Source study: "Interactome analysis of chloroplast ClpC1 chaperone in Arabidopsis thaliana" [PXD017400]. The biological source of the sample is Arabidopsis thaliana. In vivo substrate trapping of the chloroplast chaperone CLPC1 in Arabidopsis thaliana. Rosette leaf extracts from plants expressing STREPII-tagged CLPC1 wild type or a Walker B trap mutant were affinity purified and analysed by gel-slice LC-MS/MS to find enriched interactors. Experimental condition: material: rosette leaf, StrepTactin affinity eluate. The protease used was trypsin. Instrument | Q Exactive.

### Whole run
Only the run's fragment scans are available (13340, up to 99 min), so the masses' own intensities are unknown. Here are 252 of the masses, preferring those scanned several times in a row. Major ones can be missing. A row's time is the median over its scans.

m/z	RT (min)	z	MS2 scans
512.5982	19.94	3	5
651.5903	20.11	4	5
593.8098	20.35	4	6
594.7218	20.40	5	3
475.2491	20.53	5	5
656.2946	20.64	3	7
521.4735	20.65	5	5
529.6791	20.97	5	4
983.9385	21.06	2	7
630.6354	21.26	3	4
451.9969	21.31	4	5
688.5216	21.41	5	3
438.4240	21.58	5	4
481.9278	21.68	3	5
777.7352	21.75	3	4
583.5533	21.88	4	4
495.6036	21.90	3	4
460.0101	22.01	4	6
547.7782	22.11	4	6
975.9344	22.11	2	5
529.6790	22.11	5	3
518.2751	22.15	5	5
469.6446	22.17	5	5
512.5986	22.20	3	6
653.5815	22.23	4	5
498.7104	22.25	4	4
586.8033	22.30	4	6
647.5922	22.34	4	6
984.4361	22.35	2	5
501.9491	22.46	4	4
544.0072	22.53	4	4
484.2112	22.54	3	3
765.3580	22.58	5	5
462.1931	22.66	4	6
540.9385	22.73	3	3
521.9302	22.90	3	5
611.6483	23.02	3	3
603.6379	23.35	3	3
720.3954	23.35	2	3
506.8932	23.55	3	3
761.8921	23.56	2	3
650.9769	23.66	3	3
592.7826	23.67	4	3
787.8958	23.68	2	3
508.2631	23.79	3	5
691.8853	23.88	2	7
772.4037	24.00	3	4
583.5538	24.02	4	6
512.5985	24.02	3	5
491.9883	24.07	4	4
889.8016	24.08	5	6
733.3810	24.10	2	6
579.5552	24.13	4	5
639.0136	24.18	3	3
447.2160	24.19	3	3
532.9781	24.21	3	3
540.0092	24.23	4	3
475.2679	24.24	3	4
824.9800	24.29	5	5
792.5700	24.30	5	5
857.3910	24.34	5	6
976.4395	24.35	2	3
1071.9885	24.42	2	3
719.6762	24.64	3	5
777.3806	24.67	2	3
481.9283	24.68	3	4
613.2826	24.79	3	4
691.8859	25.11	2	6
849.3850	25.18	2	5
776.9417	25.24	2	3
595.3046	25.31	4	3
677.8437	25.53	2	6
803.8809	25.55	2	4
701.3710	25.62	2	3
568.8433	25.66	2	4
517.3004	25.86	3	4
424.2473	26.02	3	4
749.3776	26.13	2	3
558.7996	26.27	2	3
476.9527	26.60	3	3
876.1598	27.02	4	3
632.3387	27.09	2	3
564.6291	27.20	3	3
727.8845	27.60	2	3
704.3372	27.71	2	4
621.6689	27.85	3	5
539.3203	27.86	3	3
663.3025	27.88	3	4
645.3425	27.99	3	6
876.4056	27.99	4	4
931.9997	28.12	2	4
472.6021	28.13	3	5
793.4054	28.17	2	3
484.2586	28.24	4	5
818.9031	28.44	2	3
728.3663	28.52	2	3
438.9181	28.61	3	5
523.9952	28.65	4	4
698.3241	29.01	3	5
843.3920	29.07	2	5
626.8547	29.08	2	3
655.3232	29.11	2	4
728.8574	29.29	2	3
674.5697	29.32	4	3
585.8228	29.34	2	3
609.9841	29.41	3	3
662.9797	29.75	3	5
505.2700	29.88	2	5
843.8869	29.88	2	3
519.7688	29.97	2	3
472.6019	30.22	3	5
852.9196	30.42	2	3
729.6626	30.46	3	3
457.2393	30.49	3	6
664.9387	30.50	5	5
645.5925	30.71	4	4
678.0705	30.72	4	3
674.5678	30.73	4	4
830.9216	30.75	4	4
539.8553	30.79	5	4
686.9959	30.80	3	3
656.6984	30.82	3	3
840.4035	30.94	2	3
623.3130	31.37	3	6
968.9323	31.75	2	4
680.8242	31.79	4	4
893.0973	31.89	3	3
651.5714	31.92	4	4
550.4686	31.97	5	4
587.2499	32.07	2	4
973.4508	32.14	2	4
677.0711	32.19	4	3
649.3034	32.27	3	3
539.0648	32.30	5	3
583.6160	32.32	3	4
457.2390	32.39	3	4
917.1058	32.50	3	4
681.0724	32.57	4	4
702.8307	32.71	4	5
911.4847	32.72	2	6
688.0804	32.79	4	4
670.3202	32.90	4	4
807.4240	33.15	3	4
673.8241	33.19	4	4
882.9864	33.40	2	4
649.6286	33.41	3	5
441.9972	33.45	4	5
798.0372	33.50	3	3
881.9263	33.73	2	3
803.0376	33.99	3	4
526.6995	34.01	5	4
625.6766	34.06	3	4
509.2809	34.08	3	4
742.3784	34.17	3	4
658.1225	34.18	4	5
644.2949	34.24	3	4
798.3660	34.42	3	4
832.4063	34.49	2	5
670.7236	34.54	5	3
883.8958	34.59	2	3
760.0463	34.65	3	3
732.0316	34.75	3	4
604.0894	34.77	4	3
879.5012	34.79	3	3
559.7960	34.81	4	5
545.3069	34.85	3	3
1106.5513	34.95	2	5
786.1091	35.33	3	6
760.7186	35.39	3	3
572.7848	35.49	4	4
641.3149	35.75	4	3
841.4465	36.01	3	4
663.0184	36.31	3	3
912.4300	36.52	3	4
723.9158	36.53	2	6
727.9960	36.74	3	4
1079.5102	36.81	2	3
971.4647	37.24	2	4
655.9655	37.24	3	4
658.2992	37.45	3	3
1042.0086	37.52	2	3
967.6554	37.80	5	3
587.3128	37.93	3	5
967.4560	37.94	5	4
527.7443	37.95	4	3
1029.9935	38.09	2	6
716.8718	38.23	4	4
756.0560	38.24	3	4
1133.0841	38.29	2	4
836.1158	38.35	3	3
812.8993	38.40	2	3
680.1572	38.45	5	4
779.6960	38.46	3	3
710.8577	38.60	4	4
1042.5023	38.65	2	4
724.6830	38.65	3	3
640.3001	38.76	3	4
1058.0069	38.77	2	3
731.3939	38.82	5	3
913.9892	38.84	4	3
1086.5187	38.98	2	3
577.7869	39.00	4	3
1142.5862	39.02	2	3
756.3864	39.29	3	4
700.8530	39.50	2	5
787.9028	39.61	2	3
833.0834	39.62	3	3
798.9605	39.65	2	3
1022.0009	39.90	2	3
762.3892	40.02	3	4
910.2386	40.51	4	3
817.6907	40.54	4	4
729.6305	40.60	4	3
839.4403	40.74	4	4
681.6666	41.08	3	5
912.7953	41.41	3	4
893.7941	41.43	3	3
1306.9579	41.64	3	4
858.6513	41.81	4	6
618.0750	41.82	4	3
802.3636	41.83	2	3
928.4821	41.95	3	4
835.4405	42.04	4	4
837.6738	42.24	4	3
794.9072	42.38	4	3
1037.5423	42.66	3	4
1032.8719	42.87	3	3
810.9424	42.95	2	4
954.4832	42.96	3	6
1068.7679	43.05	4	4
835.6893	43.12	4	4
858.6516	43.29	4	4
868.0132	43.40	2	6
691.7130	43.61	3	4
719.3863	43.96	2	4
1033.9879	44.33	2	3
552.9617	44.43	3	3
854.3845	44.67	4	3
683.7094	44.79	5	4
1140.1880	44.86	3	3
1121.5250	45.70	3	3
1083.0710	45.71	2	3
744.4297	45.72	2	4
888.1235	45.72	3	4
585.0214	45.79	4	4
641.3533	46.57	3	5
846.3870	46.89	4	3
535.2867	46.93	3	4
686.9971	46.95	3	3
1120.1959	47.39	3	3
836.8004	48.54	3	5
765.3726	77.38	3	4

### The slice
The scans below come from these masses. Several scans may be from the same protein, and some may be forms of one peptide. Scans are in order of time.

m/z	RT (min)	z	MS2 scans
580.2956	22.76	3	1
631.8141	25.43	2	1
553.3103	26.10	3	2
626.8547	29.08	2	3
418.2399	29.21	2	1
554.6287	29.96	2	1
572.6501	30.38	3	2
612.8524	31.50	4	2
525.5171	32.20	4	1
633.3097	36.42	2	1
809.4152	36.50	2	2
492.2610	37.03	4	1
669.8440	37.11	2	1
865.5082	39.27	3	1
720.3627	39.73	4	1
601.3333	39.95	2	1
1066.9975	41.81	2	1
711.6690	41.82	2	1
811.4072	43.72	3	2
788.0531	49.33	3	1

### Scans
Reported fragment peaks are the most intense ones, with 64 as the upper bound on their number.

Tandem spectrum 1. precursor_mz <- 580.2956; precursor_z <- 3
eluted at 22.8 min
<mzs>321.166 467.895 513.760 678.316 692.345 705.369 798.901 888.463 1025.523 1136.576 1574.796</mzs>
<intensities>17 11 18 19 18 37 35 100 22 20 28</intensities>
Explained peaks:
y6	692.345
y15^2	798.901
y8	888.463
y9	1025.523
Shortlist: {"AAGMALAQHPVVNASC[Propionamide]K": "35%"}
Source protein: Dihydrolipoyllysine-residue acetyltransferase component 4 of pyruvate dehydrogenase complex, chloroplastic (LTA2, Q9SQI8), if the peptide is right

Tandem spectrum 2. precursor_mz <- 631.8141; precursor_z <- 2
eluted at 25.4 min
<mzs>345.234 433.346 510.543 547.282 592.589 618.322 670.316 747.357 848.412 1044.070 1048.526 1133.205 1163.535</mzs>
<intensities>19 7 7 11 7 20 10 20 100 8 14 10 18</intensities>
Explained peaks:
y5	547.282
y6	618.322
y7	747.357
y8	848.412
y10	1048.526
y11	1163.535
Shortlist: {"VDSITEASDGLR": "99%"}
Source protein: Lycopene epsilon cyclase, chloroplastic (LUT2, Q38932)

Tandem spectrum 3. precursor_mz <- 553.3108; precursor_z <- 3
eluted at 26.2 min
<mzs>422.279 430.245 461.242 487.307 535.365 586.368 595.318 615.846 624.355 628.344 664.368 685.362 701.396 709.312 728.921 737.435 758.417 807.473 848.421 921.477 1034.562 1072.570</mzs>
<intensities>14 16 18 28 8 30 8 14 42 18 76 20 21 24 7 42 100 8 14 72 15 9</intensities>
Explained peaks:
internal VKPP	422.279
y8^2	461.242
y4	487.307
y5	586.368
y11^2	615.846
b6	624.355
y12^2	664.368
y6	701.396
b7	737.435
y7	758.417
y8	921.477
y9	1034.562
Shortlist: {"CVKPPVIYGDVSRPK": "99%"}
Source protein: 5-methyltetrahydropteroyltriglutamate--homocysteine methyltransferase 1 (MS1, O50008) (or a close relative)

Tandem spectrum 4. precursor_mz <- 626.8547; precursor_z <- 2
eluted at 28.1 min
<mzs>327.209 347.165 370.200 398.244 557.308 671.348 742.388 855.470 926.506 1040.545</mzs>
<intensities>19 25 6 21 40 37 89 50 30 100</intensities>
Explained peaks:
y3	347.165
b4	398.244
y5	557.308
y6	671.348
y7	742.388
y8	855.470
y9	926.506
y10	1040.545
Shortlist: {"VINALANPIDGR": "99%"}
Source protein: ATP synthase subunit alpha, chloroplastic (atpA, P56757)

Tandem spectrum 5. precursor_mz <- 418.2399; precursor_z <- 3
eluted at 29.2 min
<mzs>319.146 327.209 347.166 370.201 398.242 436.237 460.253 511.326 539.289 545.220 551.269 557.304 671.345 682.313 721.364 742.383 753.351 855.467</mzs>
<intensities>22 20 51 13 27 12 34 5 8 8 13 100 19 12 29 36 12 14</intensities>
The same neutral mass as scan 4, in a different charge state. Recurring here: that scan's b4, y3, y5, y6, y7 and y8.
Explained peaks:
b3	327.209
y3	347.166
b4	398.242
y4	460.253
b5	511.326
y5-H2O	539.289
y5	557.304
y6	671.345
y7	742.383
y8	855.467
Shortlist: {"VINALANPIDGR": "99%"}
Source protein: ATP synthase subunit alpha, chloroplastic (atpA, P56757)

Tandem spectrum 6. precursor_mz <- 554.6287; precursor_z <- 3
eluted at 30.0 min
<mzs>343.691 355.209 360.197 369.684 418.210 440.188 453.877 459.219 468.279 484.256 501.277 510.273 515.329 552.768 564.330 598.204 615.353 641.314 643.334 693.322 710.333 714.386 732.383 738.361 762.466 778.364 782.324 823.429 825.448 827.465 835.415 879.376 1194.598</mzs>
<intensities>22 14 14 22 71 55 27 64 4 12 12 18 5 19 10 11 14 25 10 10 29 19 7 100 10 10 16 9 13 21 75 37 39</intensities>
Explained peaks:
y6^2	369.684
y7^2	418.210
b4	468.279
y5	641.314
internal PEKPYV	714.386
y6	738.361
b7	827.465
y7	835.415
y10	1194.598
Shortlist: {"IPEKPYVPPMTSFR": "90%"}
Source protein: At2g21860/F7D8.18 (At2g21860, Q9SJ13)

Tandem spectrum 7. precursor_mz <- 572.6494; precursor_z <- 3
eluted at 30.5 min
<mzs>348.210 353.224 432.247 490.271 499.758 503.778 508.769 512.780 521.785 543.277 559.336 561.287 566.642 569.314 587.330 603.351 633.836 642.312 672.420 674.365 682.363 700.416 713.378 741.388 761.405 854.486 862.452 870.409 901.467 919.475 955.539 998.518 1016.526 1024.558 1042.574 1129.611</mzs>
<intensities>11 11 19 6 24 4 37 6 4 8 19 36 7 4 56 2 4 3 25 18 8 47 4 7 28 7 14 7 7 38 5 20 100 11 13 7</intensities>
Explained peaks:
b3	353.224
y4	432.247
y10-H2O^2	499.758
y10^2	508.769
b10-H2O^2	512.780
b10^2	521.785
y5-H2O	543.277
a5	559.336
y5	561.287
parent-H2O^3	566.642
b5-H2O	569.314
b5	587.330
y12^2	633.836
a6	672.420
y6	674.365
y13^2	682.363
b6	700.416
y7	761.405
b8	854.486
y8	862.452
y9-H2O	901.467
y9	919.475
b9	955.539
y10-H2O	998.518
y10	1016.526
b10-H2O	1024.558
b10	1042.574
y11	1129.611
Shortlist: {"[Gln->pyro-Glu]-QKLPHLPGTSIEGVEK": "99%"}
Source protein: Transketolase-1, chloroplastic (TKL-1, Q8RWV0)

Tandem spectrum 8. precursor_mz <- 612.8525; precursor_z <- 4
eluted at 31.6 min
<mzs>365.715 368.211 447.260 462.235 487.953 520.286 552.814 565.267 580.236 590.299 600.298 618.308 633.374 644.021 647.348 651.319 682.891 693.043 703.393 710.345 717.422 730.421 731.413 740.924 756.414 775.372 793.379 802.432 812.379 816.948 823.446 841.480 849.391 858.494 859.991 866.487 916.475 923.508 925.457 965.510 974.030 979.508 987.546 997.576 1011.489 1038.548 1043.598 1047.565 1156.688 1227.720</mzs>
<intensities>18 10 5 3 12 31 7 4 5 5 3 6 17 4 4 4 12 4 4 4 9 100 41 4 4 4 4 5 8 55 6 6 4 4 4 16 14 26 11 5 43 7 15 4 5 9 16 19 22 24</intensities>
Explained peaks:
y6^2	365.715
internal FTNV	462.235
y13^3	487.953
y4	520.286
y5	633.374
y12^2	682.891
b13^2	703.393
b6	717.422
y6	730.421
y13^2	731.413
y15^2	816.948
y7-NH3	841.480
b16^2	859.991
y16^2	866.487
y17^2	923.508
y18-NH3^2	965.510
y18^2	974.030
b9	987.546
y19-H2O^2	1038.548
y9	1043.598
y19^2	1047.565
y10	1156.688
y11	1227.720
Shortlist: {"KIIFTNVGNPHALGQKPLTFPR": "99%"}
Source protein: Glutamate--glyoxylate aminotransferase 1 (GGAT1, Q9LR30) (or a close relative)

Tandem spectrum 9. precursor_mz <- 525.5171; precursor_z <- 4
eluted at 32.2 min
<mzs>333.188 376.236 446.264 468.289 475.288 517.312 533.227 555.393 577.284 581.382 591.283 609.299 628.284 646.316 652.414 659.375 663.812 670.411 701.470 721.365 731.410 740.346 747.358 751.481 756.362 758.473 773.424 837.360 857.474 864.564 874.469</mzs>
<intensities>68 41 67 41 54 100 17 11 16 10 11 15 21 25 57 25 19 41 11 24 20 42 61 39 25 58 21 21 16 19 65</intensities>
Explained peaks:
y3	333.188
y4	446.264
y5	517.312
b12^2	628.284
y7	659.375
b13^2	663.812
b15-H2O^2	747.358
b15^2	756.362
y8	773.424
b8	837.360
Shortlist: {"ALAGQKDEALFSANAAALASR plus an aluminium ion in place of three protons (+23.958 Da), site not determined": "40%"}
Source protein: 5-methyltetrahydropteroyltriglutamate--homocysteine methyltransferase 1 (MS1, O50008), if the peptide is right

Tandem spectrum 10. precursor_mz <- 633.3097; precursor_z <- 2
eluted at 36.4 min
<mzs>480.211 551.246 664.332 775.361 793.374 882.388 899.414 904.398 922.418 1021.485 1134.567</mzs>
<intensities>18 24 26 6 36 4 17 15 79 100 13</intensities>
Explained peaks:
y4	480.211
y5	551.246
y6	664.332
y7-H2O	775.361
y7	793.374
y8-H2O	904.398
y8	922.418
y9	1021.485
y10	1134.567
Shortlist: {"MLVEELADMSK": "99%"}
Source protein: Uncharacterized protein (C24_LOCUS20762, A0A5S9Y0X2)

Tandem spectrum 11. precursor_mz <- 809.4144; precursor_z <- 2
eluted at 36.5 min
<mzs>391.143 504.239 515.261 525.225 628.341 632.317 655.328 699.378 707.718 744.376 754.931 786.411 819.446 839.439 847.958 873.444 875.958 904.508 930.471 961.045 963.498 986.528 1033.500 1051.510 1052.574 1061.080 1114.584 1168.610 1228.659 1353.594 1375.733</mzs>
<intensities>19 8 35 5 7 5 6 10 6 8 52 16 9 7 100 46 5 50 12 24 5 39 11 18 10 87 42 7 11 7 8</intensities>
Explained peaks:
b4	504.239
y4	515.261
y5	628.341
y6	699.378
y7	786.411
y8	873.444
y9	986.528
y10	1114.584
Shortlist: {"DQFLQLSSALPENR": "99%"}
Source protein: Maltase (AT9943_LOCUS18913, A0A7G2FDZ4)

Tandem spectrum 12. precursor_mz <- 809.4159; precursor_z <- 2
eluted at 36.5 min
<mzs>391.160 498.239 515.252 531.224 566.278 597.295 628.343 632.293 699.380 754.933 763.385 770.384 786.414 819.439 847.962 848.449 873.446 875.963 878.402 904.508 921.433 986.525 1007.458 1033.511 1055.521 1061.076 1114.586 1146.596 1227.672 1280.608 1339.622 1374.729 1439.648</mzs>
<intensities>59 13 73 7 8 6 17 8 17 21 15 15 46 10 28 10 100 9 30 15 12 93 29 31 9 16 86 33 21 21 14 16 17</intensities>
The same precursor as scan 11 and at about the same time. Recurring here: scan 11's y4, y5, y6, y7, y8, y9 and y10.
Explained peaks:
b3	391.160
y4-NH3	498.239
y4	515.252
y5	628.343
b5	632.293
y6	699.380
y7	786.414
y8	873.446
y9	986.525
y10	1114.586
y11	1227.672
y12	1374.729
Shortlist: {"DQFLQLSSALPENR": "99%"}
Source protein: Maltase (AT9943_LOCUS18913, A0A7G2FDZ4)

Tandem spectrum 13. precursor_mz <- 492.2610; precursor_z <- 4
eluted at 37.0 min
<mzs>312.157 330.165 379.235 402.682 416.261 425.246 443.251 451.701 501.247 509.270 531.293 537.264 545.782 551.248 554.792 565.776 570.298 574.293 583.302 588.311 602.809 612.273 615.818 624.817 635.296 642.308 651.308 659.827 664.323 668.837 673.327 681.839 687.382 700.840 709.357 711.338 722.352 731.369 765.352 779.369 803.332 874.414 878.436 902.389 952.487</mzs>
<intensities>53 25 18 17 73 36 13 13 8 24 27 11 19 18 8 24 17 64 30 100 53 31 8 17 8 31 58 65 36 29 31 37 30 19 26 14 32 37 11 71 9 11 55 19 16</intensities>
Explained peaks:
b3-H2O	312.157
b3	330.165
y4	416.261
b4-H2O	425.246
b4	443.251
y6	612.273
y7	711.338
y9	952.487
Shortlist: {"EVTIVNTGTVLQVGDGIAR plus an aluminium ion in place of three protons (+23.958 Da), site not determined": "40%"}
Source protein: ATP synthase subunit alpha, chloroplastic (atpA, P56757), if the peptide is right

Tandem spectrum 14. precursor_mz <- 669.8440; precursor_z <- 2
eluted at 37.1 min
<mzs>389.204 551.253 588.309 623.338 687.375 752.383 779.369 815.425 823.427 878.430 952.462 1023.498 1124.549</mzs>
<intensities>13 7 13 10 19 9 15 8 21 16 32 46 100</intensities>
Explained peaks:
y5	623.338
y6	752.383
y7	823.427
y8	952.462
y9	1023.498
y10	1124.549
Shortlist: {"TLTAEAESFLKE": "99%"}
Source protein: ATP synthase subunit alpha, chloroplastic (atpA, P56757)

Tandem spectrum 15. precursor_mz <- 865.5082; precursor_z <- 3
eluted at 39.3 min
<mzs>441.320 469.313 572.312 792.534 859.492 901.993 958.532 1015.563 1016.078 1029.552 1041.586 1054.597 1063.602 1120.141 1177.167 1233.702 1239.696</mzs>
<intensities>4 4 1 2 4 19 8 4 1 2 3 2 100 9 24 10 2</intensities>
Explained peaks:
a4	441.320
b4	469.313
b7	792.534
y16^2	901.993
y17^2	958.532
y19-H2O^2	1054.597
y19^2	1063.602
y20^2	1120.141
y21^2	1177.167
y22^2	1233.702
Shortlist: {"KLNLPILPTTTIGSFPQTVELRR": "90%"}
Source protein: 5-methyltetrahydropteroyltriglutamate--homocysteine methyltransferase 1 (MS1, O50008) (or a close relative)

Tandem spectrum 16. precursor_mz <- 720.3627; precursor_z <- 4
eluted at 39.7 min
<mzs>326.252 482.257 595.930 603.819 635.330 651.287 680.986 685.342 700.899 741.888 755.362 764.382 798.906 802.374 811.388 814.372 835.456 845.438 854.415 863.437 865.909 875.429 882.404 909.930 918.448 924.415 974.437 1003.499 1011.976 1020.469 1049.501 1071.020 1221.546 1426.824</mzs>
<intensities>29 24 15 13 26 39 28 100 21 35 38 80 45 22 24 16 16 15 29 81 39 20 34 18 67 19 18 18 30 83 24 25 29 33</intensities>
Explained peaks:
y10^2	603.819
b6	635.330
y11^2	685.342
y12^2	741.888
b7	764.382
y13^2	798.906
a8	835.456
b8-H2O	845.438
y14-NH3^2	854.415
b8	863.437
y15-NH3^2	918.448
y17-NH3^2	1049.501
Shortlist: {"LVLLGDEVYQQNIYQDERPFISSK + an aluminium ion in place of three protons (+23.958 Da) (site open)": "40%"}
Source protein: Glutamate--glyoxylate aminotransferase 1 (GGAT1, Q9LR30) (or a close relative), if the peptide is right

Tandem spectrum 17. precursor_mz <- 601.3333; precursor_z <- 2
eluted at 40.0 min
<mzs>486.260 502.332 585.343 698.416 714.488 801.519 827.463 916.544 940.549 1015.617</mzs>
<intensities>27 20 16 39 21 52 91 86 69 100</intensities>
Explained peaks:
y4	486.260
y5	585.343
y6	698.416
y7	827.463
y8	940.549
Shortlist: {"NFLELVPDVR": "99%"}
Source protein: COP9 signalosome complex subunit 1 (CSN1, P45432)

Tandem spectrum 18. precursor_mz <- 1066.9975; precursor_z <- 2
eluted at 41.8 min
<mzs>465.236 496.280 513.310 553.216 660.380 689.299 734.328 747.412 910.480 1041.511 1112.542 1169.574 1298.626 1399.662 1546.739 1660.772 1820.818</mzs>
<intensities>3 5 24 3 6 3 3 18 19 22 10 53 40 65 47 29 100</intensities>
Explained peaks:
y4-NH3	496.280
y4	513.310
y5	660.380
b6	734.328
y6	747.412
y7	910.480
y8	1041.511
y9	1112.542
y10	1169.574
y11	1298.626
y12	1399.662
y13	1546.739
y14	1660.772
y15	1820.818
Shortlist: {"NVVC[Carbamidomethyl]NFTEGAMYSFPQIR": "99%"}
Source protein: Glutamate--glyoxylate aminotransferase 1 (GGAT1, Q9LR30)

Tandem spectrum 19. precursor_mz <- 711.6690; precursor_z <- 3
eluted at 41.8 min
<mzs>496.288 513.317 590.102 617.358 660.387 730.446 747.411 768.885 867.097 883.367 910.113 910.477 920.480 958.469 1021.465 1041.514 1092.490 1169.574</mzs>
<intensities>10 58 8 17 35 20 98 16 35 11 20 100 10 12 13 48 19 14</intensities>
The same neutral mass as scan 18, at another charge and at about the same time. Recurring here: scan 18's y4, y5, y6, y7, y8 and y10.
Explained peaks:
y4-NH3	496.288
y4	513.317
y5	660.387
y6	747.411
y7	910.477
y8	1041.514
b10	1092.490
y10	1169.574
Shortlist: {"NVVC[Carbamidomethyl]NFTEGAMYSFPQIR": "90%"}
Source protein: Glutamate--glyoxylate aminotransferase 1 (GGAT1, Q9LR30)

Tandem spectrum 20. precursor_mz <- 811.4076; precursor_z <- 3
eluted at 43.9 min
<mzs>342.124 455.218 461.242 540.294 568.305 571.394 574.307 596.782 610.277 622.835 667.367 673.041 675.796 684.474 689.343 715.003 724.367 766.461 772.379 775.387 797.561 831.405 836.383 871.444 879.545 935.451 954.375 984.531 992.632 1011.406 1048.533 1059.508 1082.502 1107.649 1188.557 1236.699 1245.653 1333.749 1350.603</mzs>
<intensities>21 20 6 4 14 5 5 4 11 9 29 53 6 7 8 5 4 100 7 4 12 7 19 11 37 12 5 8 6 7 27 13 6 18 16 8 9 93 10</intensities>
Explained peaks:
y4	461.242
y10^2	574.307
y11^2	622.835
y6	689.343
b8	831.405
y7	836.383
y8	935.451
y9	1048.533
b10	1059.508
b11	1188.557
Shortlist: {"AAGATW[Dioxidation]IQLDEPVLVM[Oxidation]DLEGQK": "35%"}
Source protein: 5-methyltetrahydropteroyltriglutamate--homocysteine methyltransferase 1 (MS1, O50008), if the peptide is right

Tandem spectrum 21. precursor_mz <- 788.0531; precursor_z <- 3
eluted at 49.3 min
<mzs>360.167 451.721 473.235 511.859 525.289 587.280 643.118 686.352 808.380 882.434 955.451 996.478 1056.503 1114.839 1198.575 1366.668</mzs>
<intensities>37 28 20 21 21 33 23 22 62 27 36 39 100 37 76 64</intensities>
Explained peaks:
internal PDFLN	587.280
y6	808.380
b7	882.434
y7	955.451
b8	996.478
y8	1056.503
y10	1198.575
y12	1366.668
Shortlist: {"VYFPDFLNPAAATFW[Dioxidation]SNEIK": "35%"}
Source protein: Maltase (AT9943_LOCUS18913, A0A7G2FDZ4), if the peptide is right

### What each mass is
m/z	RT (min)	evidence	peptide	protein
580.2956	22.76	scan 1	AAGMALAQHPVVNASC[Propionamide]K (only a guess)	LTA2, if the peptide is right
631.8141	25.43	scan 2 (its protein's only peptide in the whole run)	VDSITEASDGLR	LUT2 (rests on one peptide)
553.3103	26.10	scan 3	CVKPPVIYGDVSRPK	MS1 (or a close relative)
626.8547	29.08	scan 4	VINALANPIDGR	atpA
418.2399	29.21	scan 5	VINALANPIDGR	atpA
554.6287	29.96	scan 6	IPEKPYVPPMTSFR	At2g21860/F7D8.18 (Q9SJ13)
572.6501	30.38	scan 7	[Gln->pyro-Glu]-QKLPHLPGTSIEGVEK	TKL-1
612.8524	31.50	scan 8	KIIFTNVGNPHALGQKPLTFPR	GGAT1 (or a close relative)
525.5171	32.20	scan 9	ALAGQKDEALFSANAAALASR and an aluminium ion in place of three protons (+23.958 Da), position not fixed by the fragments (only a guess)	MS1, if the peptide is right
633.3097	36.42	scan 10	MLVEELADMSK	Uncharacterized protein (A0A5S9Y0X2)
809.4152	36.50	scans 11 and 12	DQFLQLSSALPENR	Maltase (A0A7G2FDZ4)
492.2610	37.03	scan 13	EVTIVNTGTVLQVGDGIAR, carrying an aluminium ion in place of three protons (+23.958 Da) at an undetermined site (only a guess)	atpA, if the peptide is right
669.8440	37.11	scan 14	TLTAEAESFLKE	atpA
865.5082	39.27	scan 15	KLNLPILPTTTIGSFPQTVELRR	MS1 (or a close relative)
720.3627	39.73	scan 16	LVLLGDEVYQQNIYQDERPFISSK plus an aluminium ion in place of three protons (+23.958 Da), site not determined (only a guess)	GGAT1 (or a close relative), if the peptide is right
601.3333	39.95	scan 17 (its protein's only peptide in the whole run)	NFLELVPDVR	CSN1 (rests on one peptide)
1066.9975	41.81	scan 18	NVVC[Carbamidomethyl]NFTEGAMYSFPQIR	GGAT1
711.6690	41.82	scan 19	NVVC[Carbamidomethyl]NFTEGAMYSFPQIR	GGAT1
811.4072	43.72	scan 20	AAGATW[Dioxidation]IQLDEPVLVM[Oxidation]DLEGQK (only a guess)	MS1, if the peptide is right
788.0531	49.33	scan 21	VYFPDFLNPAAATFW[Dioxidation]SNEIK (only a guess)	Maltase (A0A7G2FDZ4), if the peptide is right

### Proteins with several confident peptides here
- Scans 3 and 15: 2 peptides of 5-methyltetrahydropteroyltriglutamate--homocysteine methyltransferase 1 (MS1, O50008). These scans cover residues 426-448 and 522-536 of its 765 residues. Each could also come from a close relative. Scans 9 and 20 may belong here too.
- Scans 4, 5 and 14: 2 peptides of ATP synthase subunit alpha, chloroplastic (atpA, P56757). These scans cover residues 108-119 and 481-492 of its 507 residues. Scan 13 may belong here too.
- Scans 8, 18 and 19: 2 peptides of Glutamate--glyoxylate aminotransferase 1 (GGAT1, Q9LR30). These scans cover residues 39-60 and 379-396 of its 481 residues. 1 of the peptides could also come from a close relative. Scan 16 may belong here too.